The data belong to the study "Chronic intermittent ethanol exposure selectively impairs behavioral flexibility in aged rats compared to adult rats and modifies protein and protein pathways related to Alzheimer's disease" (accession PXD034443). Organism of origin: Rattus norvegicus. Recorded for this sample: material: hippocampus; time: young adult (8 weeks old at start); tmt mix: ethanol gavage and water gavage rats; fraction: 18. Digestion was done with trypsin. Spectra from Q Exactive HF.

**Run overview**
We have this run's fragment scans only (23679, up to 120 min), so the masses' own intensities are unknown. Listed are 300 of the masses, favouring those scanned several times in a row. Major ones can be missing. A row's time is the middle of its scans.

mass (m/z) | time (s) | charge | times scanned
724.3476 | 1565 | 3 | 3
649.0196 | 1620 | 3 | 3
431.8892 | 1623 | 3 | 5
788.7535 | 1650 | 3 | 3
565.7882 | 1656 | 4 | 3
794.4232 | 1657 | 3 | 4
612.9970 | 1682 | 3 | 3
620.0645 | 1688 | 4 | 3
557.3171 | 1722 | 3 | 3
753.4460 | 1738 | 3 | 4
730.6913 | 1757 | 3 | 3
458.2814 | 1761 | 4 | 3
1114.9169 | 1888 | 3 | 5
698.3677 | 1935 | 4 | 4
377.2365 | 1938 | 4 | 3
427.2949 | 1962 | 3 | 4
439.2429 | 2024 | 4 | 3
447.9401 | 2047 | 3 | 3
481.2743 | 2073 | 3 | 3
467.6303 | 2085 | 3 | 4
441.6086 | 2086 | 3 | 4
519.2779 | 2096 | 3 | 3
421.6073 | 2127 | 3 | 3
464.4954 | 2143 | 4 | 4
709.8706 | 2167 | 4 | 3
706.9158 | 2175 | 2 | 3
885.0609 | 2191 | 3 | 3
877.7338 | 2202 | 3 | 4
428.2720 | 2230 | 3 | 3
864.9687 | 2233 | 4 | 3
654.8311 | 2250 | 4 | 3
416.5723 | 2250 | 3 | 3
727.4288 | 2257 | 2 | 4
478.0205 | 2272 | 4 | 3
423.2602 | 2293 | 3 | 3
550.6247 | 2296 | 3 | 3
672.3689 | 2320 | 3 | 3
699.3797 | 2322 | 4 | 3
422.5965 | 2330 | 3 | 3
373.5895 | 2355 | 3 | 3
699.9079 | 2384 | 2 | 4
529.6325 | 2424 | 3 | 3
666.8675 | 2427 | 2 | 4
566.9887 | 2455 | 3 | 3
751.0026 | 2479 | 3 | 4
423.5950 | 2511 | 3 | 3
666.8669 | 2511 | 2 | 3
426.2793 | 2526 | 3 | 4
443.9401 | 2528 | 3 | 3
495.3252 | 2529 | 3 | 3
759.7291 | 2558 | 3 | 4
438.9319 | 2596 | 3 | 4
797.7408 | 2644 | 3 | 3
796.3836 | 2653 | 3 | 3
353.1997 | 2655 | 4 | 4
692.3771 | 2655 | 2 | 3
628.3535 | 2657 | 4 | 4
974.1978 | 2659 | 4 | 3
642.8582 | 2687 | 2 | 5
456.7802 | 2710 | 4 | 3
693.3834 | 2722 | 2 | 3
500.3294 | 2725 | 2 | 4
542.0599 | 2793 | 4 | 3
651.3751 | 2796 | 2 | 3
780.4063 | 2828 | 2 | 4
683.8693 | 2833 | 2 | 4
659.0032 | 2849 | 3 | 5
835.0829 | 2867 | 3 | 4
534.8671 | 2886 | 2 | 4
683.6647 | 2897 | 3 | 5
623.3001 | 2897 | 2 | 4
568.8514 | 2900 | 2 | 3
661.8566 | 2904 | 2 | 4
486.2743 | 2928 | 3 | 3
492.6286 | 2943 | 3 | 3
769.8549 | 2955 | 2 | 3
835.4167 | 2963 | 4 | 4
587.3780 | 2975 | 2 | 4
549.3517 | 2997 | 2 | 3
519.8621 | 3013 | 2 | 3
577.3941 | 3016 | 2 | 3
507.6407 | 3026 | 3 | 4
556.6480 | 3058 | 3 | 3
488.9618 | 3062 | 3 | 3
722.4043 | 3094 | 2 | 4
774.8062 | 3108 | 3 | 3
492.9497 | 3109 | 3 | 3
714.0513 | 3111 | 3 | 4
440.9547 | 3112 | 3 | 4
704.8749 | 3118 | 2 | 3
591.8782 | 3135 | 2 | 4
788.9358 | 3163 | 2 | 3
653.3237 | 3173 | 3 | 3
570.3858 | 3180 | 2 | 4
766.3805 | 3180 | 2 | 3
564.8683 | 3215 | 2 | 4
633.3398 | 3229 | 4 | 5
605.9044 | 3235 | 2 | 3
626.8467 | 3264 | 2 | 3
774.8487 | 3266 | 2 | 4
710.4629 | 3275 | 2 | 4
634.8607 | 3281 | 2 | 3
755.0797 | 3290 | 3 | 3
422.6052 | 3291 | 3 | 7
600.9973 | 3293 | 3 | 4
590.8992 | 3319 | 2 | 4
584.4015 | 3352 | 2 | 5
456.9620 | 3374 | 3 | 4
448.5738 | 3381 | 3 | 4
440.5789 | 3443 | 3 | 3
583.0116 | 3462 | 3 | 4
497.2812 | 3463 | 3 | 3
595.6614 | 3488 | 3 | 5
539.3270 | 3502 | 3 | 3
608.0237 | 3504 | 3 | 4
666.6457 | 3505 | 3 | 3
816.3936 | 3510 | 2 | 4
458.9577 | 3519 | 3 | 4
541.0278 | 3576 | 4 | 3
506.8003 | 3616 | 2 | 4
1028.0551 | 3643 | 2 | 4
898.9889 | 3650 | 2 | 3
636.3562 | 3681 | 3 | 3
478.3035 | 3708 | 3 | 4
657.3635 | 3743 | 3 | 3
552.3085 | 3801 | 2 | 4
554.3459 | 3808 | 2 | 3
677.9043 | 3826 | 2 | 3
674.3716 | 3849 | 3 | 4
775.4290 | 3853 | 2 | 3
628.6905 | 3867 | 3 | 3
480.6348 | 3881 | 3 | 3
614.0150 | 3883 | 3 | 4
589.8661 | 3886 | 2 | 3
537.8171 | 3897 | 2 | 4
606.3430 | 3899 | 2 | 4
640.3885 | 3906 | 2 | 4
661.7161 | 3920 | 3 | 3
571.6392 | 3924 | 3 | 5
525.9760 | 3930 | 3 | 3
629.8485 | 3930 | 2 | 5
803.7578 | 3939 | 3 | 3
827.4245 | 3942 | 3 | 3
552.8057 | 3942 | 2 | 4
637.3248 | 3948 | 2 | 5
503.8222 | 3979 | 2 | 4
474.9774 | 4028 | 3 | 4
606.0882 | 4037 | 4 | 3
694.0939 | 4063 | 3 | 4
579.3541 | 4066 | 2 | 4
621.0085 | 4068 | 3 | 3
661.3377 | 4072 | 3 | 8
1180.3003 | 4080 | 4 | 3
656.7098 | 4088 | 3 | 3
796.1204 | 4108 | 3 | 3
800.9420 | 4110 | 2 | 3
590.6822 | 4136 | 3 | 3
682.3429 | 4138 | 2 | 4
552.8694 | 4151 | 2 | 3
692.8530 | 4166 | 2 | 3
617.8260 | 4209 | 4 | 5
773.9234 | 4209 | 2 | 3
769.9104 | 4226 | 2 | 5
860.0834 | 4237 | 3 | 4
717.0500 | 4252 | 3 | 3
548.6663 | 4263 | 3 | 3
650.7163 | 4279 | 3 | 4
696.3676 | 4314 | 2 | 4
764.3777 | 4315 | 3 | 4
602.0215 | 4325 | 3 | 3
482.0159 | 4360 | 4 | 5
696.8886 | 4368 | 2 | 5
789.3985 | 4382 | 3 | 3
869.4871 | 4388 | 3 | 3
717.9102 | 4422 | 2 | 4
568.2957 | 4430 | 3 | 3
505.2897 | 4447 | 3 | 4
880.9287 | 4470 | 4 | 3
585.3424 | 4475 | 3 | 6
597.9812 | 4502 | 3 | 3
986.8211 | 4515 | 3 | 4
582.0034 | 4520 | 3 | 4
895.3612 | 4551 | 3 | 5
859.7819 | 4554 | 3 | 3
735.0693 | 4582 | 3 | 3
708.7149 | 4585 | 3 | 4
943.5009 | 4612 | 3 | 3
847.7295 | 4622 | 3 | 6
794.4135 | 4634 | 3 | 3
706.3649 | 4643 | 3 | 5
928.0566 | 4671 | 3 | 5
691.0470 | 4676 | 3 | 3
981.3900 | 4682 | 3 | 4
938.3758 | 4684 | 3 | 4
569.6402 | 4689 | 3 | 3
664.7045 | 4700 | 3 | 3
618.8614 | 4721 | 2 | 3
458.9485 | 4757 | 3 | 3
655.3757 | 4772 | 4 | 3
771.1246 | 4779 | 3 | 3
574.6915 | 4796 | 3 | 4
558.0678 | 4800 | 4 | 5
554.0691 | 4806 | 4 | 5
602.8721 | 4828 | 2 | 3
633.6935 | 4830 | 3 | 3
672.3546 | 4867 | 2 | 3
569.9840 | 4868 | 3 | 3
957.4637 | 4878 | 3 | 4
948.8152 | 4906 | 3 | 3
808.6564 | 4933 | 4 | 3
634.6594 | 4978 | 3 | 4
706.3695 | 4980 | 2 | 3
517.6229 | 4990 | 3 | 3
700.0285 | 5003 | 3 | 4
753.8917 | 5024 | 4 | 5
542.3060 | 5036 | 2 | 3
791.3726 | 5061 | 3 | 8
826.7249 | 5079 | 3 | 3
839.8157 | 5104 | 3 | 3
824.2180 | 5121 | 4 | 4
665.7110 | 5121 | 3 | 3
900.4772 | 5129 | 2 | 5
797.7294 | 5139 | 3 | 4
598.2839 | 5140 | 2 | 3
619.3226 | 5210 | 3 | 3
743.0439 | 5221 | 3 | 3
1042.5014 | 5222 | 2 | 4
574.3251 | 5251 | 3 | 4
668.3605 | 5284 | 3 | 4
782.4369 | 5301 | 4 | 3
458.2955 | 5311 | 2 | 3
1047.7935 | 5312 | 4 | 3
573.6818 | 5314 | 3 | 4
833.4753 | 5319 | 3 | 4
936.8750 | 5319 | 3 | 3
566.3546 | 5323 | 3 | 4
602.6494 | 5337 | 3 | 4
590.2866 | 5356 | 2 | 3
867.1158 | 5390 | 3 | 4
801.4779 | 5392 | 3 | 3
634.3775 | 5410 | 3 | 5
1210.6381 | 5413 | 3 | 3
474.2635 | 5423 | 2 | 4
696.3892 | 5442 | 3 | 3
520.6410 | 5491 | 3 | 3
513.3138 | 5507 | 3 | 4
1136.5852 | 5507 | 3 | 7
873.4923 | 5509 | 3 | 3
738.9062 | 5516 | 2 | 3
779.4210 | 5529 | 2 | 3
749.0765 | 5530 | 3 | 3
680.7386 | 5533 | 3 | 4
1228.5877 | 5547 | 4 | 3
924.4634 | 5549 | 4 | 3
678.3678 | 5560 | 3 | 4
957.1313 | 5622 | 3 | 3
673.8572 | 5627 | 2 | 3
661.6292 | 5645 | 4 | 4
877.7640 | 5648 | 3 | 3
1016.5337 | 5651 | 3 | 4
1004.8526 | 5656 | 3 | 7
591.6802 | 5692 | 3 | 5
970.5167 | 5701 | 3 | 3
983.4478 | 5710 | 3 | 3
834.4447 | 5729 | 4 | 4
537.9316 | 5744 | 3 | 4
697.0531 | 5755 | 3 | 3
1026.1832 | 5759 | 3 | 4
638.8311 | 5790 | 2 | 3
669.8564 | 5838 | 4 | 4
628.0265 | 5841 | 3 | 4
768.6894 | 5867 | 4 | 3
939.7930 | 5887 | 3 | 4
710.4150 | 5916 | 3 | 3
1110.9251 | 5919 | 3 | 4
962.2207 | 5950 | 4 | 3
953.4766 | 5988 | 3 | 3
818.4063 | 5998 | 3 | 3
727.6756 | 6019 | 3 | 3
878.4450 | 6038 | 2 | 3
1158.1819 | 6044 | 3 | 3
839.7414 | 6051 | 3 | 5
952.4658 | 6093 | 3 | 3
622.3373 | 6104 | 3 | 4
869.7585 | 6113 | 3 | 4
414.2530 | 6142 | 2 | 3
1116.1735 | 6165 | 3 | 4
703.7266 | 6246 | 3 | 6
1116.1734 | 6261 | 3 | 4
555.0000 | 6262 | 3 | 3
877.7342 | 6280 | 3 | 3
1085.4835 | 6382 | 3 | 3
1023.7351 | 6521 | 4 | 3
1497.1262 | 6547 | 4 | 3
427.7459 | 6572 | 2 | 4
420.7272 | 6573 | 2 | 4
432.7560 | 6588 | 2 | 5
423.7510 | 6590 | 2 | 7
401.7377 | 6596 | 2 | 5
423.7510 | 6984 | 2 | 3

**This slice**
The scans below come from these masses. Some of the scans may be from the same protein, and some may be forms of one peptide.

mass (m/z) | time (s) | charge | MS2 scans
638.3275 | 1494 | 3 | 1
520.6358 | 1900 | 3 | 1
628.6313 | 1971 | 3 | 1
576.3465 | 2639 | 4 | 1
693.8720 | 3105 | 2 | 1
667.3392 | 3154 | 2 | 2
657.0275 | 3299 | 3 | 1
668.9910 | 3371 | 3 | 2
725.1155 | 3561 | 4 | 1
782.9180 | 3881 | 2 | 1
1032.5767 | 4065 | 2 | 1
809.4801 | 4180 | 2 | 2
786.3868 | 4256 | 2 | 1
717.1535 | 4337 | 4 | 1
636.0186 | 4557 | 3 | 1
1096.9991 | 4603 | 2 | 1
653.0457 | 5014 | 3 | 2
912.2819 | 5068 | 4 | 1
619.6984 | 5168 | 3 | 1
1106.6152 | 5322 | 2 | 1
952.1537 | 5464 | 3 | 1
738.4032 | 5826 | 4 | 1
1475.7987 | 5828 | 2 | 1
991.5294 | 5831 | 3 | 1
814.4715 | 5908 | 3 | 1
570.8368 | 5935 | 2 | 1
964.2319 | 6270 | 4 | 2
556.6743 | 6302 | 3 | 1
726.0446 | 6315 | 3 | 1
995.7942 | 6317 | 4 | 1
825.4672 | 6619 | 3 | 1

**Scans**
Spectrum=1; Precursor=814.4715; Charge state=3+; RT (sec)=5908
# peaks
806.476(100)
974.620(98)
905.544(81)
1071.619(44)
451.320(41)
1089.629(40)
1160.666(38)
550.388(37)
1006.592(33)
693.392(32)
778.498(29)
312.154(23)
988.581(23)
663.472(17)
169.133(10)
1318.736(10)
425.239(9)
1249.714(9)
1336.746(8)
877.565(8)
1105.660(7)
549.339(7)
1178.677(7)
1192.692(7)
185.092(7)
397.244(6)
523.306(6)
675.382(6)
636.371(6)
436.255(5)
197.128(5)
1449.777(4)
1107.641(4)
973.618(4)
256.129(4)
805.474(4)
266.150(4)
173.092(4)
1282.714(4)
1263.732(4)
Hits:
* (+304.21)-MISGLVTTAASMPVDIVK(+304.21) (firm, 99%)
From: Mitochondrial 2-oxoglutarate/malate carrier protein (Slc25a11, P97700)
Assigned peaks:
169.133  PV-CO internal
173.092  TA internal
197.128  PV internal
312.154  PVD internal
425.239  PVDI internal
436.255  b1
451.320  y1
549.339  b2
550.388  y2
636.371  b3
663.472  y3
675.382  b4-H2O
693.392  b4
778.498  y4
806.476  b5
877.565  y5
905.544  b6
974.620  y6
988.581  b7-H2O
1006.592  b7
1089.629  b8-H2O
1105.660  y7
1107.641  b8
1160.666  b9-H2O
1178.677  b9
1192.692  y8
1249.714  b10
1263.732  y9
1318.736  b11-H2O
1336.746  b11
1449.777  b12-H2O

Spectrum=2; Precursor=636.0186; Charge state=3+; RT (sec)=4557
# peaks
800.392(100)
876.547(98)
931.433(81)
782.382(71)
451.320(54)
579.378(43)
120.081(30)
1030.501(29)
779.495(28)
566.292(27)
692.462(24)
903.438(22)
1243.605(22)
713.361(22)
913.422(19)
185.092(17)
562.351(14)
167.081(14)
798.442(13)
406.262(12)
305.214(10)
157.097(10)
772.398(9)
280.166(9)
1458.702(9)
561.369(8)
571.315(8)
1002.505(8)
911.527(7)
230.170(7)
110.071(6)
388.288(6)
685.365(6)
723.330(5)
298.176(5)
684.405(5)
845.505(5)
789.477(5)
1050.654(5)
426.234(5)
Hits:
* (+304.21)-TC(+57.02)FSMVPSLQK(+304.21) (firm, 99%)
From: Isochorismatase domain containing 2A (Isoc2a, A0A8I6GL72)
Assigned peaks:
120.081  immonium F
157.097  PS-CO internal
167.081  PS-H2O internal
185.092  PS internal
280.166  PSL-H2O internal
298.176  PSL internal
305.214  intact tag
406.262  b1
426.234  PSLQ internal
451.320  y1
561.369  y2-H2O
562.351  y2-NH3
566.292  b2
579.378  y2
685.365  a3
692.462  y3
713.361  b3
772.398  a4
779.495  y4
782.382  b4-H2O
800.392  b4
876.547  y5
903.438  a5
913.422  b5-H2O
931.433  b5
1002.505  a6
1030.501  b6

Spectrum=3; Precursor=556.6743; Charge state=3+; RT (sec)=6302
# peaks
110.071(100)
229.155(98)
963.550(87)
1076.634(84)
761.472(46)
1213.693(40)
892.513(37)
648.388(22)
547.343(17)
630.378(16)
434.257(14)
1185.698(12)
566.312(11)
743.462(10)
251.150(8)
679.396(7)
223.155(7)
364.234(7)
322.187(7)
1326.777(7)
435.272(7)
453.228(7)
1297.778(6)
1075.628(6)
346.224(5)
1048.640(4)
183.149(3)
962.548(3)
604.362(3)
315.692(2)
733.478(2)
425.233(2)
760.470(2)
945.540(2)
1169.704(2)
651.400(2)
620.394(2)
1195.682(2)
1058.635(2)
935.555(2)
Hits:
* (+304.21)-ELTLMALHIIPL (firm, 99%)
From: NADH-ubiquinone oxidoreductase chain 4 (Mt-nd4, P05508)
Assigned peaks:
110.071  immonium H
223.155  LH-CO internal
229.155  y2
251.150  LH internal
322.187  ALH internal
364.234  LHI internal
434.257  b1
435.272  ALHI internal
453.228  MALH internal
547.343  b2
620.394  a3
630.378  b3-H2O
648.388  b3
733.478  a4
743.462  b4-H2O
761.472  b4
892.513  b5
935.555  a6
945.540  b6-H2O
963.550  b6
1048.640  a7
1076.634  b7
1185.698  a8
1195.682  b8-H2O
1213.693  b8
1326.777  b9

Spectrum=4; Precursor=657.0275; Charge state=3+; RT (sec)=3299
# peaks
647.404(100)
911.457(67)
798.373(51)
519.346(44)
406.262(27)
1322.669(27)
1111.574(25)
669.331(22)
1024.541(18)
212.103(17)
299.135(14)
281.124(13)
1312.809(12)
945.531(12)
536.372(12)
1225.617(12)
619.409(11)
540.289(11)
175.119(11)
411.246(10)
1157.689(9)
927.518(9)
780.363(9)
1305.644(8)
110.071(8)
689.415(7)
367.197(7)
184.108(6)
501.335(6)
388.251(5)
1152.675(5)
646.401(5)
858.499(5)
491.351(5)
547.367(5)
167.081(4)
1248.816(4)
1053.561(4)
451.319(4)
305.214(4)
Hits:
* (+304.21)-TLQPNSLLEEEHVR (firm, 99%)
From: peptidylprolyl isomerase (Fkbp15, A0A8I5ZXY2)
Assigned peaks:
110.071  immonium H
175.119  y1
184.108  PN-CO internal
212.103  PN internal
281.124  PNS-H2O internal
299.135  PNS internal
305.214  intact tag
406.262  b1
411.246  y3
491.351  a2
501.335  b2-H2O
519.346  b2
540.289  y4
619.409  a3
647.404  b3
669.331  y5
780.363  y6-H2O
798.373  y6
858.499  b5
911.457  y7
927.518  b6-H2O
945.531  b6
1024.541  y8
1111.574  y9
1225.617  y10
1305.644  y11-NH3
1322.669  y11

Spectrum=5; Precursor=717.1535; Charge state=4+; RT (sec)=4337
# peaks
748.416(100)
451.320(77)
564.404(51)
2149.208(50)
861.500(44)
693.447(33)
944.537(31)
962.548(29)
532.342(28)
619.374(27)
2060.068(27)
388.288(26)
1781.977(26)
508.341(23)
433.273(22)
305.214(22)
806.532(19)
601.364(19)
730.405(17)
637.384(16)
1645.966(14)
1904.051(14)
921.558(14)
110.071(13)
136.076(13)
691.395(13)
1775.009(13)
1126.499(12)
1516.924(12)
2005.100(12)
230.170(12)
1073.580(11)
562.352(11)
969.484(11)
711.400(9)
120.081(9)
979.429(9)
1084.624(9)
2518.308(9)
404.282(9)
Hits:
* (+304.21)-QVSELTEEEK(+304.21)YDLELK(+304.21) (firm, 99%)
From: Small ribosomal subunit protein uS7m (Mrps7, Q5I0K8)
Assigned peaks:
136.076  immonium Y
305.214  intact tag
433.273  b1
451.320  y1
532.342  b2
562.352  EK(+304.21) internal
564.404  y2
601.364  b3-H2O
619.374  b3
691.395  EEK(+304.21) internal
693.447  y3
711.400  K(+304.21)YD internal
730.405  b4-H2O
748.416  b4
806.532  y4
861.500  b5
921.558  y5
944.537  b6-H2O
962.548  b6
1073.580  b7-H2O
1084.624  y6
1516.924  y7
1645.966  y8
1775.009  y9
1781.977  b10
1904.051  y10
2005.100  y11
2060.068  b12

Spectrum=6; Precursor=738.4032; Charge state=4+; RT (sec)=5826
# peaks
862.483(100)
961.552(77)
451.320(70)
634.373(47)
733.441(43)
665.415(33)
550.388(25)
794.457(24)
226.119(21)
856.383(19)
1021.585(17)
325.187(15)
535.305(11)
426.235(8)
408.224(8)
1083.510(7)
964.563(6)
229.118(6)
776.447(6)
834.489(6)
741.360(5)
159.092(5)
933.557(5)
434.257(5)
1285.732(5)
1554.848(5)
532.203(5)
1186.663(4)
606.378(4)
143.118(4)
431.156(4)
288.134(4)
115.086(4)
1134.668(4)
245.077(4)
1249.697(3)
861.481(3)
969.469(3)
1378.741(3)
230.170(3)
Hits:
* (+304.21)-ETVVEVPQVTWEDIGGLEDVK(+304.21) (firm, 99%)
From: Transitional endoplasmic reticulum ATPase (Vcp, P46462)
Assigned peaks:
159.092  immonium W
226.119  PQ internal
229.118  VE internal
245.077  ED internal
288.134  TW internal
325.187  VPQ internal
426.235  PQVT internal
431.156  WED internal
434.257  b1
451.320  y1
532.203  TWED internal
535.305  b2
550.388  y2
606.378  a3
634.373  b3
665.415  y3
733.441  b4
741.360  PQVTWE internal
776.447  y4-H2O
794.457  y4
834.489  a5
862.483  b5
933.557  a6
961.552  b6
964.563  y6
1021.585  y7
1134.668  y8
1186.663  b8
1249.697  y9
1285.732  b9
1378.741  y10
1554.848  b11-H2O

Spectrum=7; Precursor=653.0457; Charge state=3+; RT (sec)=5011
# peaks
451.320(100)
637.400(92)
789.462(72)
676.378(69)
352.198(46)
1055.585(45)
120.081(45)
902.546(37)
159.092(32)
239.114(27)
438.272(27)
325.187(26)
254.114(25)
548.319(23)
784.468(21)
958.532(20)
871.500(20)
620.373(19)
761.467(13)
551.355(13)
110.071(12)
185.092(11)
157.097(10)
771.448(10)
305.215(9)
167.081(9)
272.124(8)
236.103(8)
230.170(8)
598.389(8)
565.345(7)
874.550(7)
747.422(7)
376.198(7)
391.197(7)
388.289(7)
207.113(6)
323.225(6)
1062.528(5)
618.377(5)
Hits:
* THLPVQLLPSSFWK(+304.21) (firm, 99%)
From: Sulfotransferase 1 family member D1 (Sult1d1, G3V9R3)
Assigned peaks:
110.071  immonium H
120.081  immonium F
157.097  PS-CO internal
159.092  immonium W
167.081  PS-H2O internal
185.092  PS internal
239.114  b2
254.114  PSS-H2O internal
272.124  PSS internal
305.215  intact tag
325.187  PVQ internal
352.198  b3
438.272  LPVQ internal
451.320  y1
548.319  b5
551.355  PVQLL internal
620.373  y2-NH3
637.400  y2
676.378  b6
761.467  a7
771.448  b7-H2O
784.468  y3
789.462  b7
871.500  y4
874.550  a8
902.546  b8
958.532  y5
1055.585  y6

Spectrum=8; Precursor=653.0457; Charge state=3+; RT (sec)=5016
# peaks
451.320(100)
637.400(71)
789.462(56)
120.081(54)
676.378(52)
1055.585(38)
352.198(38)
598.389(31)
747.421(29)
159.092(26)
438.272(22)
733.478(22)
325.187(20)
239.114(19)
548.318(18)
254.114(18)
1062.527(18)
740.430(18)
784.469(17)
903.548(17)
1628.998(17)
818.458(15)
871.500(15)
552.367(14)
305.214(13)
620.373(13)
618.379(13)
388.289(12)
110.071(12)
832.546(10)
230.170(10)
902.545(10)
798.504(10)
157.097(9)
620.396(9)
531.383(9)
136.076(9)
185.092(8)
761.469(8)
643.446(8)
Same precursor as scan 7 and at about the same time. Shared peaks include scan 7's b6, b7, b8, y1, y2, y3, y4 and y6.
Hits:
* THLPVQLLPSSFWK(+304.21) (firm, 99%)
From: Sulfotransferase 1 family member D1 (Sult1d1, G3V9R3)
Assigned peaks:
110.071  immonium H
120.081  immonium F
157.097  PS-CO internal
159.092  immonium W
185.092  PS internal
239.114  b2
305.214  intact tag
325.187  PVQ internal
352.198  b3
438.272  LPVQ internal
451.320  y1
548.318  b5
620.373  y2-NH3
637.400  y2
676.378  b6
761.469  a7
784.469  y3
789.462  b7
871.500  y4
902.545  b8
1055.585  y6

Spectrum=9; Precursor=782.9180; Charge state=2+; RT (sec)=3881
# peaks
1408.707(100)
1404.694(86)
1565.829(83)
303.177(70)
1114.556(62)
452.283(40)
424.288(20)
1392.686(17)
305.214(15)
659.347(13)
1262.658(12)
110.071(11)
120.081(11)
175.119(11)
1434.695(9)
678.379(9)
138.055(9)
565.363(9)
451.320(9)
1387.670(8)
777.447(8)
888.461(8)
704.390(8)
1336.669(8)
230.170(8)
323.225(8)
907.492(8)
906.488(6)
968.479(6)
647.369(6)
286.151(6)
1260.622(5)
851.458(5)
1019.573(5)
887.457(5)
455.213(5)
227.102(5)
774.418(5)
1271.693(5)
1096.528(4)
Hits:
* (+304.21)-FPEVELQDQR (firm, 99%)
From: non-specific serine/threonine protein kinase (Braf, A0ABK0LDY4)
Assigned peaks:
120.081  immonium F
175.119  y1
286.151  y2-NH3
303.177  y2
305.214  intact tag
424.288  a1
452.283  b1
455.213  PEVE internal
659.347  y5
678.379  b3
777.447  b4
887.457  y7
906.488  b5
1019.573  b6
1096.528  y9-NH3
1262.658  b8

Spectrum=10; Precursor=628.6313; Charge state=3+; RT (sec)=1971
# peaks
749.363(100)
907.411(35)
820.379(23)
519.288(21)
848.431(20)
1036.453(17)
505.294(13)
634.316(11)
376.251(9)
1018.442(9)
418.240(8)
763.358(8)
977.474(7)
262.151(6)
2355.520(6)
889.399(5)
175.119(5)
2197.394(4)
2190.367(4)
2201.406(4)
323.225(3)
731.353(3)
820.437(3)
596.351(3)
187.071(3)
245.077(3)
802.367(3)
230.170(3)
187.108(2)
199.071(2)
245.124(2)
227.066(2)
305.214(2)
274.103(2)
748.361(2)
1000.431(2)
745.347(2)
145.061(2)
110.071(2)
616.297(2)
Hits:
* (+304.21)-AEEDVESGEDTGVSR (firm, 99%)
From: Phosphoinositide phospholipase C (Plch2, A0A8I6GLE1)
Assigned peaks:
145.061  SG internal
175.119  y1
187.071  GE internal
187.108  VS internal
227.066  ED-H2O internal
245.077  ED internal
245.124  y2-NH3
262.151  y2
274.103  ESG internal
305.214  intact tag
376.251  b1
418.240  y4
505.294  b2
519.288  y5
634.316  y6
731.353  b4-H2O
745.347  y7-H2O
749.363  b4
763.358  y7
802.367  y8-H2O
820.379  y8
820.437  a5
848.431  b5
889.399  y9-H2O
907.411  y9
977.474  b6
1018.442  y10-H2O
1036.453  y10

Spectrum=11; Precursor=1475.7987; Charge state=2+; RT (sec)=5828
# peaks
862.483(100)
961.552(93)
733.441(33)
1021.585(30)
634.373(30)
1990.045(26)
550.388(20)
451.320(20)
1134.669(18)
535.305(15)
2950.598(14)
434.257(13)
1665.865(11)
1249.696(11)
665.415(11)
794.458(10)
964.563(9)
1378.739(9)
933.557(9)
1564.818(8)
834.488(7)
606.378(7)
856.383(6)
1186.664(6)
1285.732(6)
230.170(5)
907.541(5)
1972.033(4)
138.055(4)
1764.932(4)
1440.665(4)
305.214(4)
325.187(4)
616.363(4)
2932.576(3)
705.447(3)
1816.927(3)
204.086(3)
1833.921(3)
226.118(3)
Same neutral mass as scan 6, in a different charge state and at about the same time. Recurring here: scan 6's y2, y3, y4, y6, y7, y8, y9 and y10.
Hits:
* (+304.21)-ETVVEVPQVTWEDIGGLEDVK(+304.21) (firm, 99%)
From: Transitional endoplasmic reticulum ATPase (Vcp, P46462)
Assigned peaks:
226.118  PQ internal
305.214  intact tag
325.187  VPQ internal
434.257  b1
451.320  y1
535.305  b2
550.388  y2
606.378  a3
616.363  b3-H2O
634.373  b3
665.415  y3
705.447  a4
733.441  b4
794.458  y4
834.488  a5
862.483  b5
907.541  y5
933.557  a6
961.552  b6
964.563  y6
1021.585  y7
1134.669  y8
1186.664  b8
1249.696  y9
1285.732  b9
1378.739  y10
1564.818  y11
1665.865  y12
1764.932  y13
1816.927  b13
1972.033  y15-H2O
1990.045  y15
2950.598  precursor

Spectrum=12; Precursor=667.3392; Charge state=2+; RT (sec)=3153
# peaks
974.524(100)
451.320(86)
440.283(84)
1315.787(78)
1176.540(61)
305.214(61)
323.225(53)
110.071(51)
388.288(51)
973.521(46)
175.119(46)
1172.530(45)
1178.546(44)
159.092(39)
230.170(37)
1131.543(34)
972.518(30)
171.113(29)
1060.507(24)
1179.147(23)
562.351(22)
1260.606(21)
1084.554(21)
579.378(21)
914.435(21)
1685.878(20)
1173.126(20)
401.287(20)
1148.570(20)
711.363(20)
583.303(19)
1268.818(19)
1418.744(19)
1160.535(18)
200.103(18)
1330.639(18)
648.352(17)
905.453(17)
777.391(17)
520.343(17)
Hits:
* (+304.21)-DEFSTFGAR (good, 90%)
From: Calcium homeostasis endoplasmic reticulum protein (Cherp, D3ZAX5)
Assigned peaks:
175.119  y1
305.214  intact tag
914.435  y8

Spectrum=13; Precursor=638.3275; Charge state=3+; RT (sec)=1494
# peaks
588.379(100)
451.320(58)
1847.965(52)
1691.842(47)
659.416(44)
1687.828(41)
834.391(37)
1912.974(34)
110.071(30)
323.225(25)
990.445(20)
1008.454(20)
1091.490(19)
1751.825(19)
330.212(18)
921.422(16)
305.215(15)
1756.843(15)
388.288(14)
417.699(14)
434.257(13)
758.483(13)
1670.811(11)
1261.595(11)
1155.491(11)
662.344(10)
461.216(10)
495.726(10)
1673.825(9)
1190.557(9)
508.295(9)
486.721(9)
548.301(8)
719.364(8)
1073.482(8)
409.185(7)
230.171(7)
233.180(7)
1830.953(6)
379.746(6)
Hits:
* (+304.21)-ENNGDSSM(+15.99)VAHK(+304.21) (firm, 99%)
From: Protein phosphatase 1E (Ppm1e, Q80Z30)
Assigned peaks:
110.071  immonium H
305.215  intact tag
330.212  y3++
379.746  y4++
434.257  b1
451.320  y1
548.301  b2
588.379  y2
659.416  y3
662.344  b3
719.364  b4
758.483  y4
834.391  b5
921.422  b6
990.445  b7-H2O
1008.454  b7
1091.490  b8-CH4SO
1155.491  b8
1190.557  b9-CH4SO
1261.595  b10-CH4SO
1912.974  precursor

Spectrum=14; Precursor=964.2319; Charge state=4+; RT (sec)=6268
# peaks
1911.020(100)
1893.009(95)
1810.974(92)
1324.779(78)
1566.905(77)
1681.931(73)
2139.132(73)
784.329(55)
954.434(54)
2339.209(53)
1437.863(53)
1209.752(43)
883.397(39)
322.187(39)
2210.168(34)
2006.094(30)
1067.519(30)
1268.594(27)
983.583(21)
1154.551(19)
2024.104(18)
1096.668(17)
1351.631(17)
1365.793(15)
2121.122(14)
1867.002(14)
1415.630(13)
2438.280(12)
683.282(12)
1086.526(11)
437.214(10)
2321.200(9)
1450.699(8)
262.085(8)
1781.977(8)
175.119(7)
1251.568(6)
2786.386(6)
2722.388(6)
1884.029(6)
Hits:
* (+304.21)-K(+304.21)MDLIDLEDETIDAEVM(+15.99)NSLAVTMDDFR (firm, 99%)
From: Transitional endoplasmic reticulum ATPase (Vcp, P46462)
Assigned peaks:
175.119  y1
262.085  M(+15.99)N internal
322.187  y2
437.214  y3
683.282  y5
784.329  y6
883.397  y7
954.434  y8
983.583  b3
1067.519  y9
1096.668  b4
1154.551  y10
1209.752  b5
1251.568  y11-NH3
1268.594  y11
1324.779  b6
1351.631  y12-CH4SO
1415.630  y12
1437.863  b7
1450.699  y13-CH4SO
1566.905  b8
1681.931  b9
1810.974  b10

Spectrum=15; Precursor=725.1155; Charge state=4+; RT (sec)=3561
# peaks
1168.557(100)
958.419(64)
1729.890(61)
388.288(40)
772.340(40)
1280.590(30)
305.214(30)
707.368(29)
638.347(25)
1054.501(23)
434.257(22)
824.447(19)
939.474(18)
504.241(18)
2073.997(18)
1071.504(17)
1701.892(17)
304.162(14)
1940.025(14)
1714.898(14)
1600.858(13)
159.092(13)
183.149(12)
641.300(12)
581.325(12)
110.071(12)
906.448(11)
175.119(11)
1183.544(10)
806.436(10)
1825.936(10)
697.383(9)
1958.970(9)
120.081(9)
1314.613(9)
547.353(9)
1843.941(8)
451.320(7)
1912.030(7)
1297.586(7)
Hits:
* (+304.21)-EFGSVDDENK(+304.21)PIWMHAEER (firm, 99%)
From: Kinesin light chain 1 (Klc1, P37285)
Assigned peaks:
110.071  immonium H
120.081  immonium F
159.092  immonium W
175.119  y1
304.162  y2
305.214  intact tag
434.257  b1
504.241  y4
547.353  NK(+304.21) internal
581.325  b2
638.347  b3
641.300  y5
707.368  b4-H2O
772.340  y6
806.436  b5-H2O
824.447  b5
939.474  b6
958.419  y7
1054.501  b7
1071.504  y8
1168.557  y9
1183.544  b8
1297.586  b9
1600.858  y10
1701.892  a10
1714.898  y11
1729.890  b10
1825.936  y12-H2O
1843.941  y12
1912.030  a12
1940.025  b12
1958.970  y13
2073.997  y14

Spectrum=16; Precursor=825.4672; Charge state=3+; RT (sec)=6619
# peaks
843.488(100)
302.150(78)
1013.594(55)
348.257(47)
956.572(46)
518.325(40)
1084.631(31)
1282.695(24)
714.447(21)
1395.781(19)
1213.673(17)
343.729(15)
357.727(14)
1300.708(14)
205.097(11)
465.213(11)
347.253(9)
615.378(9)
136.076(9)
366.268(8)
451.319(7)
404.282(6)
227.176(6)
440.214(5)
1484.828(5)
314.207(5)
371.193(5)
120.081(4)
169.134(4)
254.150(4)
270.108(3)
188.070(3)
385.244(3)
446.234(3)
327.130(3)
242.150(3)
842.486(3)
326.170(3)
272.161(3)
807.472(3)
Hits:
* (+304.21)-VNPVEIGAESLASLLIVYPW (firm, 99%)
From: Globin a1 (Hbb-b1, Q62669)
Assigned peaks:
136.076  immonium Y
205.097  y1
227.176  LL internal
242.150  IGA internal
254.150  SLA-H2O internal
272.161  SLA internal
302.150  y2
314.207  SLL internal
326.170  PVE internal
371.193  EIGA internal
385.244  LASL internal
404.282  b1
440.214  NPVE internal
465.213  y3
518.325  b2
615.378  b3
714.447  b4
843.488  b5
956.572  b6
1013.594  b7
1084.631  b8
1213.673  b9
1282.695  b10-H2O
1300.708  b10
1395.781  b11-H2O
1484.828  b12

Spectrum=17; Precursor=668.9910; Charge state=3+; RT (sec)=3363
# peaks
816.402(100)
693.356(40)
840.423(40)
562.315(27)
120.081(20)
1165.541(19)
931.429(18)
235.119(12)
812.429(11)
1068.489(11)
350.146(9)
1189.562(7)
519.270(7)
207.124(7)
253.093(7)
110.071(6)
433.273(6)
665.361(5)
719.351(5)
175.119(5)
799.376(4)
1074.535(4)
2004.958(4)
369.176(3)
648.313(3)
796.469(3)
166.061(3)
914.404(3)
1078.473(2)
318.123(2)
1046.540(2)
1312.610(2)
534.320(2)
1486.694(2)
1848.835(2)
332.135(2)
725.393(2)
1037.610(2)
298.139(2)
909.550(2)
Hits:
* (+304.21)-QEMFPHDPAEALC(+57.02)R (firm, 99%)
From: Protein phosphatase 1E (Ppm1e, Q80Z30)
Assigned peaks:
110.071  immonium H
120.081  immonium F
175.119  y1
207.124  PH-CO internal
235.119  PH internal
253.093  HD internal
298.139  PAE internal
318.123  y2-NH3
350.146  PHD internal
369.176  PAEA internal
433.273  b1
519.270  y4
534.320  a2
562.315  b2
648.313  y5
665.361  a3
693.356  b3
719.351  y6
799.376  y7-NH3
812.429  a4
816.402  y7
840.423  b4
914.404  y8-NH3
931.429  y8
1046.540  a6
1068.489  y9
1074.535  b6
1165.541  y10
1189.562  b7
1312.610  y11
1486.694  b10
2004.958  precursor

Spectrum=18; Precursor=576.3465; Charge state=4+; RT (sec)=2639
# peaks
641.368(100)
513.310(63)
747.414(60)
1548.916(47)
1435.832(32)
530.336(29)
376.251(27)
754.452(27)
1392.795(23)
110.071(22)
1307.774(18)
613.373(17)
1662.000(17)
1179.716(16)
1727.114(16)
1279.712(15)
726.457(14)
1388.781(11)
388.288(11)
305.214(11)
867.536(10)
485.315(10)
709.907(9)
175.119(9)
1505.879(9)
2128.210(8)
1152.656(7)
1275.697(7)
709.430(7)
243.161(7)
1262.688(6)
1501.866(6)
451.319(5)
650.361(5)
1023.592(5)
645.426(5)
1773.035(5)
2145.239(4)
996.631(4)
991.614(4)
Hits:
* (+304.21)-AHQILQQK(+304.21)PAQYLR (firm, 99%)
From: Phosphoinositide phospholipase C (Plch2, A0A8I6GLE1)
Assigned peaks:
110.071  immonium H
175.119  y1
305.214  intact tag
376.251  b1
485.315  a2
513.310  b2
613.373  a3
641.368  b3
650.361  y5
709.907  y9-NH3++
726.457  a4
747.414  y6
754.452  b4
867.536  b5
1179.716  y7
1307.774  y8
1435.832  y9
1548.916  y10
1662.000  y11
1773.035  y12-NH3

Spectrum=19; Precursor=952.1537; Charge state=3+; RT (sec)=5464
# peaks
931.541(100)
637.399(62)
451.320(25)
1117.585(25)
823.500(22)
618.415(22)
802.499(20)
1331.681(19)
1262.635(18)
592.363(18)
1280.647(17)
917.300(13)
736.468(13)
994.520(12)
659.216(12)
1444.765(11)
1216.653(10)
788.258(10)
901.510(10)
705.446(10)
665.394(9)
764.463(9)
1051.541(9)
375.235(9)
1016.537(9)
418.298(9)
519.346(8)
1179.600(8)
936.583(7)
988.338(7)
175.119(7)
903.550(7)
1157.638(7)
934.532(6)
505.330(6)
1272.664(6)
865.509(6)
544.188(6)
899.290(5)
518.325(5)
Hits:
* (+304.21)-LSSPLEPEDSDDEEALSVWK(+304.21) (firm, 99%)
From: Immunoglobulin superfamily, DCC subclass, member 4 (Igdcc4, A0ABK0LS12)
Assigned peaks:
418.298  b1
451.320  y1
505.330  b2
544.188  PEDSD internal
592.363  b3
637.399  y2
659.216  PEDSDD internal
736.468  y3
802.499  b5
823.500  y4
903.550  a6
931.541  b6
936.583  y5
1157.638  b8
1272.664  b9

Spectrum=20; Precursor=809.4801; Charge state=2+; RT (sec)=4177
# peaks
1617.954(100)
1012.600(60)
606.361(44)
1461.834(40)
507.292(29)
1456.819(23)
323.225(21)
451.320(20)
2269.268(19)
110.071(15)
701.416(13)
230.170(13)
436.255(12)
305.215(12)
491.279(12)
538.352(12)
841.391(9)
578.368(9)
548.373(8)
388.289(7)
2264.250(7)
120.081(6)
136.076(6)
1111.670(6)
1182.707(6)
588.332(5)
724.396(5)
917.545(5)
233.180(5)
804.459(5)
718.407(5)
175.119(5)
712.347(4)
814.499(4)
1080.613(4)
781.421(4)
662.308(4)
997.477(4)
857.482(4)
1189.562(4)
Hits:
* (+304.21)-MAVPTIYSK(+304.21) (firm, 99%)
From: Acyl-CoA synthetase family member 3 (Acsf3, D3ZUX7)
Assigned peaks:
136.076  immonium Y
305.215  intact tag
436.255  b1
451.320  y1
507.292  b2
538.352  y2
578.368  a3
606.361  b3
701.416  y3
804.459  b5
814.499  y4
917.545  b6
1012.600  y6
1080.613  b7
1111.670  y7
1182.707  y8
1617.954  precursor

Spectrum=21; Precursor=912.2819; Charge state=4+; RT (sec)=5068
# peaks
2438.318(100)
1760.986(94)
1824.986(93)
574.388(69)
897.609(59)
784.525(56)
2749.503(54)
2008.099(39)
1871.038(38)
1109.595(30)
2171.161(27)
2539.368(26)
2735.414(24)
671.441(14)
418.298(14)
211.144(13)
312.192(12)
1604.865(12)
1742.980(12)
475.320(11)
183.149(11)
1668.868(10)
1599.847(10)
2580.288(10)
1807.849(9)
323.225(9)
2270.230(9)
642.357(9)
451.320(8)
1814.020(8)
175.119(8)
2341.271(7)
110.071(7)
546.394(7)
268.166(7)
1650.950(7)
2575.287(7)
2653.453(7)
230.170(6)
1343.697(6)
Hits:
* (+304.21)-LGVPLLPLTPAVYHGAAEK(+304.21)PIEQPIQER via the M+1 peak (good, 85%)
* (+304.21)-LGVPLLPLTPAVYHGAAEK(+304.21)PIEQ(+0.98)PIQER (speculative, 5%)
A deamidated peptide is hard to tell from a heavier isotope of the unmodified one.
From: Acyl-CoA synthetase family member 3 (Acsf3, D3ZUX7)
Assigned peaks under the best match:
110.071  immonium H
175.119  y1
268.166  PAV internal
312.192  PLT internal
418.298  b1
475.320  b2
546.394  a3
574.388  b3
642.357  y5
671.441  b4
784.525  b5
897.609  b6
1109.595  y9

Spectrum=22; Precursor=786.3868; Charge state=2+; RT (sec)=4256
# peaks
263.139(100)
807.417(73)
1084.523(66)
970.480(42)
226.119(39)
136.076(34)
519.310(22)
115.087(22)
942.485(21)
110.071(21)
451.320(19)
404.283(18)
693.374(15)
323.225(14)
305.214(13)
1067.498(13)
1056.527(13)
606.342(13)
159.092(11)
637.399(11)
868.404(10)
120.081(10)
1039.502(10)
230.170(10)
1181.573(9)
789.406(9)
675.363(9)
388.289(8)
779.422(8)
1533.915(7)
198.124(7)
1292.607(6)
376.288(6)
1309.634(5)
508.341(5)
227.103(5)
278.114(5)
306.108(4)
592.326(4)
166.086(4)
Hits:
* (+304.21)-VDSSNYNPQPF (firm, 99%)
From: Phosphoinositide phospholipase C (Plch2, A0A8I6GLE1)
Assigned peaks:
120.081  immonium F
136.076  immonium Y
166.086  y1
198.124  PQ-CO internal
226.119  PQ internal
263.139  y2
278.114  NY internal
305.214  intact tag
376.288  a1
404.283  b1
519.310  b2
606.342  b3
675.363  b4-H2O
693.374  b4
779.422  a5
789.406  b5-H2O
807.417  b5
942.485  a6
970.480  b6
1056.527  a7
1067.498  b7-NH3
1084.523  b7
1181.573  b8
1292.607  b9-NH3
1309.634  b9

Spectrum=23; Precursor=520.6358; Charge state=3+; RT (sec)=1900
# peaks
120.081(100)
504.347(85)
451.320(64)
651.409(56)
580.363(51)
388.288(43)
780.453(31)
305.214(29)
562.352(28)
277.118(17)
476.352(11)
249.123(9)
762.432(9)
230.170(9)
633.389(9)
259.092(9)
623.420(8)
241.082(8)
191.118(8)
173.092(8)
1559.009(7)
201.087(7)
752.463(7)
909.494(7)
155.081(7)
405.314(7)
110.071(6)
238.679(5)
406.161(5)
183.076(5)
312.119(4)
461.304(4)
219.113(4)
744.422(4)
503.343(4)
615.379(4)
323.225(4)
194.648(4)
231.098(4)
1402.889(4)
Hits:
* (+304.21)-KAFEEAEK(+304.21) (tentative, 55%)
* K(+304.21)AFEEAEK(+304.21) (tentative, 40%)
The site of the modification is ambiguous.
From: Transitional endoplasmic reticulum ATPase (Vcp, P46462)
Assigned peaks under the best match:
120.081  immonium F
173.092  EA-CO internal
183.076  EA-H2O internal
191.118  AF-CO internal
201.087  EA internal
219.113  AF internal
231.098  EE-CO internal
241.082  EE-H2O internal
249.123  FE-CO internal
259.092  EE internal
277.118  FE internal
305.214  intact tag
405.314  a1
406.161  FEE internal
451.320  y1
476.352  a2
504.347  b2
562.352  y2-H2O
580.363  y2
623.420  a3
633.389  y3-H2O
651.409  b3
752.463  a4
762.432  y4-H2O
780.453  b4
909.494  b5

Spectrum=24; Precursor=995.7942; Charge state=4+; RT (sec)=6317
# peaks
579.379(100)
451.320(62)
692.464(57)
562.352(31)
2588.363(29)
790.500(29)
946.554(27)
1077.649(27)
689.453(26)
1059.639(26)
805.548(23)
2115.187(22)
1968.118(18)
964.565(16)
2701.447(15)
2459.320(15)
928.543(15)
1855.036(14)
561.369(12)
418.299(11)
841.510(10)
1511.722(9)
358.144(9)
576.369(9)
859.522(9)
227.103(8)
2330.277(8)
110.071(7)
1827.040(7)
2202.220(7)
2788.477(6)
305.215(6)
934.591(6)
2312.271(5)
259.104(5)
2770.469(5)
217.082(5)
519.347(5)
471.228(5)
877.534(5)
Hits:
* (+304.21)-LTGLTSSIPEMILGHLFSQEELSGNSELIQK(+304.21) (firm, 99%)
From: Protein NDRG2 (Ndrg2, Q8VBU2)
Assigned peaks:
110.071  immonium H
217.082  SE internal
227.103  PE internal
259.104  SGN internal
305.215  intact tag
358.144  PEM internal
418.299  b1
451.320  y1
471.228  IPEM internal
519.347  b2
561.369  y2-H2O
562.352  y2-NH3
576.369  b3
579.379  y2
689.453  b4
692.464  y3
790.500  b5
805.548  y4
859.522  b6-H2O
877.534  b6
934.591  y5
946.554  b7-H2O
964.565  b7
1059.639  b8-H2O
1077.649  b8
1827.040  a15
1855.036  b15
1968.118  b16
2115.187  b17
2202.220  b18
2312.271  b19-H2O
2330.277  b19
2459.320  b20
2588.363  b21
2701.447  b22
2770.469  b23-H2O
2788.477  b23

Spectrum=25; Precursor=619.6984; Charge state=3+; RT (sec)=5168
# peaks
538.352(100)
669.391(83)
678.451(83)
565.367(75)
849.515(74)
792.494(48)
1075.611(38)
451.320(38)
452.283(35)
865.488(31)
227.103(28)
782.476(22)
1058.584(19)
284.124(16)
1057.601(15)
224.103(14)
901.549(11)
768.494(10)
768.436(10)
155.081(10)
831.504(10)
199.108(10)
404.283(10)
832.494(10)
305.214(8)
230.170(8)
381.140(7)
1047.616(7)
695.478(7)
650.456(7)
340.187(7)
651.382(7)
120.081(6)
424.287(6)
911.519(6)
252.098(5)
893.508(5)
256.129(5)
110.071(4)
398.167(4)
Hits:
* (+304.21)-FLINGPEIMSK(+304.21) (firm, 99%)
From: Transitional endoplasmic reticulum ATPase (Vcp, P46462)
Assigned peaks:
120.081  immonium F
155.081  GP internal
199.108  PE-CO internal
227.103  PE internal
284.124  GPE internal
305.214  intact tag
340.187  PEI internal
398.167  NGPE internal
424.287  a1
451.320  y1
452.283  b1
538.352  y2
565.367  b2
650.456  a3
651.382  y3-H2O
669.391  y3
678.451  b3
782.476  y4
792.494  b4
831.504  b5-H2O
832.494  b5-NH3
849.515  b5
893.508  y5-H2O
911.519  y5
1047.616  a7
1057.601  b7-H2O
1058.584  b7-NH3
1075.611  b7

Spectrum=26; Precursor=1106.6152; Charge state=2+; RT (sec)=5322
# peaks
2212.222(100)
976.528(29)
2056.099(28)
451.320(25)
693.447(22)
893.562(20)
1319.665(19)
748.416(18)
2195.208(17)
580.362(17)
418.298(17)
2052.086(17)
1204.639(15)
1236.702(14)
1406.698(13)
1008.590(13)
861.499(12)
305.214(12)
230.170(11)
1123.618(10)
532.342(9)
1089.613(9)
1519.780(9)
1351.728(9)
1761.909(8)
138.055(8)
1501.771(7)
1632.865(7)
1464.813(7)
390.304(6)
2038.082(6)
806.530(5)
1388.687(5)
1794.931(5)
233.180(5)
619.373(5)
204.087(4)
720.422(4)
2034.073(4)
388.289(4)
Hits:
* (+304.21)-LNSELDLDDSILEK(+304.21) (firm, 99%)
From: DUF155 domain-containing protein (Rmnd1, Q1W176)
Assigned peaks:
305.214  intact tag
390.304  a1
418.298  b1
451.320  y1
532.342  b2
580.362  y2
619.373  b3
693.447  y3
720.422  a4
748.416  b4
806.530  y4
861.499  b5
893.562  y5
976.528  b6
1008.590  y6
1089.613  b7
1123.618  y7
1204.639  b8
1236.702  y8
1319.665  b9
1351.728  y9
1388.687  b10-H2O
1406.698  b10
1464.813  y10
1501.771  b11-H2O
1519.780  b11
1632.865  b12
1761.909  b13
1794.931  y13
2212.222  precursor

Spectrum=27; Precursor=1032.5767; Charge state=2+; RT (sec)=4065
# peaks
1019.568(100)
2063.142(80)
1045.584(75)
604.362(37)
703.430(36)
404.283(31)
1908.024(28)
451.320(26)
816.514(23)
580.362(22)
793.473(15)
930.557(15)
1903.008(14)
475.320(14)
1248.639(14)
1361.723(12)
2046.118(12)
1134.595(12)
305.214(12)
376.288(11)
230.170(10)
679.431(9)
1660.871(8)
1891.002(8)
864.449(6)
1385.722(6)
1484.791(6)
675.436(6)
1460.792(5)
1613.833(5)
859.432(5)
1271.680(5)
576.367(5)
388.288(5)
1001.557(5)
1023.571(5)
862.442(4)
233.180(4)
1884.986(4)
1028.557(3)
Hits:
* (+304.21)-VAEVLNDPENVEK(+304.21) (firm, 99%)
From: Kinesin light chain 1 (Klc1, P37285)
Assigned peaks:
305.214  intact tag
376.288  a1
404.283  b1
451.320  y1
475.320  b2
576.367  a3
580.362  y2
604.362  b3
675.436  a4
679.431  y3
703.430  b4
793.473  y4
816.514  b5
930.557  b6
1001.557  y6-H2O
1019.568  y6
1023.571  precursor-H2O++
1028.557  b7-NH3
1045.584  b7
1134.595  y7
1248.639  y8
1271.680  b9
1361.723  y9
1385.722  b10
1460.792  y10
1484.791  b11
1613.833  b12
1660.871  y12

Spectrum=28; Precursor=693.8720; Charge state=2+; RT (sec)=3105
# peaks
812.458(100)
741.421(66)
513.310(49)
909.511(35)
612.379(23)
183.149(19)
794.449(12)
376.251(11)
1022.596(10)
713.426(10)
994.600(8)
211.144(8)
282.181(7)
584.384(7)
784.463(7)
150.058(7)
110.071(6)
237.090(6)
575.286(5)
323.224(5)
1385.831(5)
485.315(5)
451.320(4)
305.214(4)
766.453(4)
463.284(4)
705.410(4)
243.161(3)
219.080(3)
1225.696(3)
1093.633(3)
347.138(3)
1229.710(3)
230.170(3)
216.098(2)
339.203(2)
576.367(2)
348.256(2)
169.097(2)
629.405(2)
Hits:
* (+304.21)-AHVEAPIAGSM (firm, 99%)
From: NADH-ubiquinone oxidoreductase chain 4 (Mt-nd4, P05508)
Assigned peaks:
110.071  immonium H
150.058  y1
169.097  AP internal
183.149  PI-CO internal
211.144  PI internal
216.098  AGS internal
219.080  y2-H2O
237.090  y2
282.181  API internal
305.214  intact tag
339.203  PIAG internal
347.138  y4-H2O
348.256  a1
376.251  b1
485.315  a2
513.310  b2
575.286  y6
584.384  a3
612.379  b3
713.426  a4
741.421  b4
784.463  a5
794.449  b5-H2O
812.458  b5
909.511  b6
994.600  a7
1022.596  b7
1093.633  b8

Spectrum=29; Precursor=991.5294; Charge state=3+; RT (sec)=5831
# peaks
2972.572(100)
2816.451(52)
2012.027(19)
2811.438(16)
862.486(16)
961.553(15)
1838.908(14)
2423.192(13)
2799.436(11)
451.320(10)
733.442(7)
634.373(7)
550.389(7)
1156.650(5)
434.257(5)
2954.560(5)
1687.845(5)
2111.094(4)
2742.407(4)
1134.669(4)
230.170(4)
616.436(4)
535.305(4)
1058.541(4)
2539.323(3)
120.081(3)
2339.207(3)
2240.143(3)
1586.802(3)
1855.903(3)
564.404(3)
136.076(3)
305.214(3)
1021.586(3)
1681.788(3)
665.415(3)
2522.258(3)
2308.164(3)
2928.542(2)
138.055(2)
Compared with scan 6, the neutral mass is about 21.98 Da heavier. Recurring here: that scan's b4, b5, b6, y1, y2, y3, y7 and y8.
Hits:
* (+304.21)-ETVVEVPQVTWEDIGGLEDVK(+304.21), carrying a sodium ion in place of a proton (+21.982 Da) at an undetermined site (good, 90%)
From: Transitional endoplasmic reticulum ATPase (Vcp, P46462)
Assigned peaks:
305.214  intact tag
434.257  b1
451.320  y1
535.305  b2
550.389  y2
634.373  b3
665.415  y3
733.442  b4
862.486  b5
961.553  b6
1021.586  y7
1134.669  y8
1586.802  y11
1687.845  y12
1838.908  b13
2012.027  y15
2111.094  y16
2240.143  y17
2308.164  b18
2339.207  y18
2423.192  b19
2522.258  b20
2539.323  y20
2972.572  precursor

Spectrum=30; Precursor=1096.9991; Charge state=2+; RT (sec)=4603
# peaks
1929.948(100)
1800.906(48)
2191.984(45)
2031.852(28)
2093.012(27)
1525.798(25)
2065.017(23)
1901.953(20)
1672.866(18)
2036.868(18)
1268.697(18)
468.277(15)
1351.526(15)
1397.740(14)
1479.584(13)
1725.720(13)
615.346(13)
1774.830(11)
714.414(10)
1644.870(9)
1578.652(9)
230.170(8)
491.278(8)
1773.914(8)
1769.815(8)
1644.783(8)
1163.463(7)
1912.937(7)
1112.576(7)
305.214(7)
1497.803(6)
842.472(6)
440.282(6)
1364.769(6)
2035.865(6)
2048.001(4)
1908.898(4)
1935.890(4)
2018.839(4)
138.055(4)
Hits:
* (+304.21)-YFVQGMGYMASSC(+57.02)MTR (good, 90%)
From: Protein NDRG2 (Ndrg2, Q8VBU2)
Assigned peaks:
305.214  intact tag
440.282  a1
468.277  b1
615.346  b2
714.414  b3
842.472  b4
1163.463  y10
1351.526  y12
1479.584  y13
1578.652  y14
1725.720  y15

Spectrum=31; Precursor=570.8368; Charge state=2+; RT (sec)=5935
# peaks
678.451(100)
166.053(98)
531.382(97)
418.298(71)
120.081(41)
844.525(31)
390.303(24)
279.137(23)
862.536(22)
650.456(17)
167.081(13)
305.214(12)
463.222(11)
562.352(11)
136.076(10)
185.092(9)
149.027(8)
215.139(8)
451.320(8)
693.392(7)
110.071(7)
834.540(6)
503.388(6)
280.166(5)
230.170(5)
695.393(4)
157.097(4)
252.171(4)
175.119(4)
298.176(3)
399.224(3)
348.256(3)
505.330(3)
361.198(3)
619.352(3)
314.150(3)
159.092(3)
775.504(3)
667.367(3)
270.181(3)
Hits:
* (+304.21)-IIFPSIM(+15.99) (firm, 99%)
From: NADH-ubiquinone oxidoreductase chain 4 (Mt-nd4, P05508)
Assigned peaks:
120.081  immonium F
157.097  PS-CO internal
166.053  y1
167.081  PS-H2O internal
185.092  PS internal
215.139  y2-CH4SO
279.137  y2
280.166  PSI-H2O internal
298.176  PSI internal
305.214  intact tag
390.303  a1
399.224  y4-CH4SO
418.298  b1
463.222  y4
503.388  a2
531.382  b2
650.456  a3
678.451  b3
775.504  b4
834.540  a5
844.525  b5-H2O
862.536  b5

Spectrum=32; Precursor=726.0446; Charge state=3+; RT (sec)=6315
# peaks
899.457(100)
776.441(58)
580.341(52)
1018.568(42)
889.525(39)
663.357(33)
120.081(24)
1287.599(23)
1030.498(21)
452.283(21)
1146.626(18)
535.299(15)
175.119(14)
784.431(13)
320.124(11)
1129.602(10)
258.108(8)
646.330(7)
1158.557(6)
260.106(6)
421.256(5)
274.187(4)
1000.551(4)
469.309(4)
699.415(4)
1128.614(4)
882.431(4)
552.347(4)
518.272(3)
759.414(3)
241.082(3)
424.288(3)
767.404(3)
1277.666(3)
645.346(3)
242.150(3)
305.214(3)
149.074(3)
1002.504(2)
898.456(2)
Hits:
* (+304.21)-FQFGDMQEIIQNFVR (firm, 99%)
From: Protein NDRG2 (Ndrg2, Q8VBU2)
Assigned peaks:
120.081  immonium F
175.119  y1
242.150  IQ internal
258.108  QE internal
260.106  MQ internal
274.187  y2
305.214  intact tag
320.124  FGD internal
421.256  y3
424.288  a1
452.283  b1
518.272  y4-NH3
535.299  y4
552.347  a2
580.341  b2
646.330  y5-NH3
663.357  y5
699.415  a3
759.414  y6-NH3
767.404  b4-NH3
776.441  y6
784.431  b4
882.431  b5-NH3
889.525  y7
899.457  b5
1000.551  y8-H2O
1002.504  a6
1018.568  y8
1030.498  b6
1128.614  y9-H2O
1129.602  y9-NH3
1146.626  y9
1158.557  b7
1277.666  y10
1287.599  b8

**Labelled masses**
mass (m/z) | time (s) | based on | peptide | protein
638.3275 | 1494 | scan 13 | (+304.21)-ENNGDSSM(+15.99)VAHK(+304.21) | Ppm1e
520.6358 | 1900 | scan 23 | (+304.21)-KAFEEAEK(+304.21) (site uncertain) | Vcp
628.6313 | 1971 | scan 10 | (+304.21)-AEEDVESGEDTGVSR | Plch2
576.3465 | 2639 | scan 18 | (+304.21)-AHQILQQK(+304.21)PAQYLR | Plch2
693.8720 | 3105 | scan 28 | (+304.21)-AHVEAPIAGSM | Mt-nd4
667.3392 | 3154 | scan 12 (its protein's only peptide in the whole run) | (+304.21)-DEFSTFGAR | Cherp (rests on one peptide)
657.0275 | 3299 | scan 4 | (+304.21)-TLQPNSLLEEEHVR | Fkbp15
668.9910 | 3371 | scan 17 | (+304.21)-QEMFPHDPAEALC(+57.02)R | Ppm1e
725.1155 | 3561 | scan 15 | (+304.21)-EFGSVDDENK(+304.21)PIWMHAEER | Klc1
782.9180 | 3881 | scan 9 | (+304.21)-FPEVELQDQR | Braf
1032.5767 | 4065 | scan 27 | (+304.21)-VAEVLNDPENVEK(+304.21) | Klc1
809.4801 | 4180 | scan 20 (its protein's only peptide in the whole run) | (+304.21)-MAVPTIYSK(+304.21) | Acsf3 (rests on one peptide)
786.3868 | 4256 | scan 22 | (+304.21)-VDSSNYNPQPF | Plch2
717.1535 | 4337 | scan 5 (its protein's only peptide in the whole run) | (+304.21)-QVSELTEEEK(+304.21)YDLELK(+304.21) | Mrps7 (rests on one peptide)
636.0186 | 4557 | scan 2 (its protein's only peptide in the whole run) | (+304.21)-TC(+57.02)FSMVPSLQK(+304.21) | Isoc2a (rests on one peptide)
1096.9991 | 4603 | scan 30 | (+304.21)-YFVQGMGYMASSC(+57.02)MTR | Ndrg2
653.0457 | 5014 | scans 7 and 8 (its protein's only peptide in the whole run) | THLPVQLLPSSFWK(+304.21) | Sult1d1 (rests on one peptide)
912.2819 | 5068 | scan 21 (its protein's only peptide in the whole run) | (+304.21)-LGVPLLPLTPAVYHGAAEK(+304.21)PIEQPIQER via the M+1 peak | Acsf3 (rests on one peptide)
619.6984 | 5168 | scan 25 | (+304.21)-FLINGPEIMSK(+304.21) | Vcp
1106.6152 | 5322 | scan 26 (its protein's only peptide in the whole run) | (+304.21)-LNSELDLDDSILEK(+304.21) | Rmnd1 (rests on one peptide)
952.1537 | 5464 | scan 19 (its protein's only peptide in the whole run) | (+304.21)-LSSPLEPEDSDDEEALSVWK(+304.21) | Igdcc4 (rests on one peptide)
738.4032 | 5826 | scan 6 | (+304.21)-ETVVEVPQVTWEDIGGLEDVK(+304.21) | Vcp
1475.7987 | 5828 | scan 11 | (+304.21)-ETVVEVPQVTWEDIGGLEDVK(+304.21) | Vcp
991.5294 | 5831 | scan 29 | (+304.21)-ETVVEVPQVTWEDIGGLEDVK(+304.21) + a sodium ion in place of a proton (+21.982 Da) (site open) | Vcp
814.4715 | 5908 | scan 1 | (+304.21)-MISGLVTTAASMPVDIVK(+304.21) | Slc25a11
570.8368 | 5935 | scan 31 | (+304.21)-IIFPSIM(+15.99) | Mt-nd4
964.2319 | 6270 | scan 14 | (+304.21)-K(+304.21)MDLIDLEDETIDAEVM(+15.99)NSLAVTMDDFR | Vcp
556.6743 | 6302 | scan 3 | (+304.21)-ELTLMALHIIPL | Mt-nd4
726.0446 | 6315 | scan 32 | (+304.21)-FQFGDMQEIIQNFVR | Ndrg2
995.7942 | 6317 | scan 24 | (+304.21)-LTGLTSSIPEMILGHLFSQEELSGNSELIQK(+304.21) | Ndrg2
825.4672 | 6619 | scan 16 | (+304.21)-VNPVEIGAESLASLLIVYPW | Hbb-b1

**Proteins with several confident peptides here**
- Scans 3, 28 and 31: 3 peptides of NADH-ubiquinone oxidoreductase chain 4 (Mt-nd4, P05508). These scans cover residues 4-10, 219-229 and 433-444 of its 459 residues.
- Scans 6, 11, 14, 23, 25 and 29: 4 peptides of Transitional endoplasmic reticulum ATPase (Vcp, P46462). These scans cover residues 267-277, 288-295, 426-453 and 466-486 of its 806 residues.
- Scans 10, 18 and 22: 3 peptides of Phosphoinositide phospholipase C (Plch2, A0A8I6GLE1). These scans cover residues 706-720, 809-822 and 838-848 of its 1570 residues.
- Scans 13 and 17: 2 peptides of Protein phosphatase 1E (Ppm1e, Q80Z30). These scans cover residues 292-305 and 453-464 of its 750 residues.
- Scans 15 and 27: 2 peptides of Kinesin light chain 1 (Klc1, P37285). These scans cover residues 415-433 and 506-518 of its 560 residues.
- Scans 20 and 21: 2 peptides of Acyl-CoA synthetase family member 3 (Acsf3, D3ZUX7). These scans cover residues 246-273 and 374-382 of its 666 residues.
- Scans 24, 30 and 32: 3 peptides of Protein NDRG2 (Ndrg2, Q8VBU2). These scans cover residues 83-97, 186-216 and 309-324 of its 371 residues.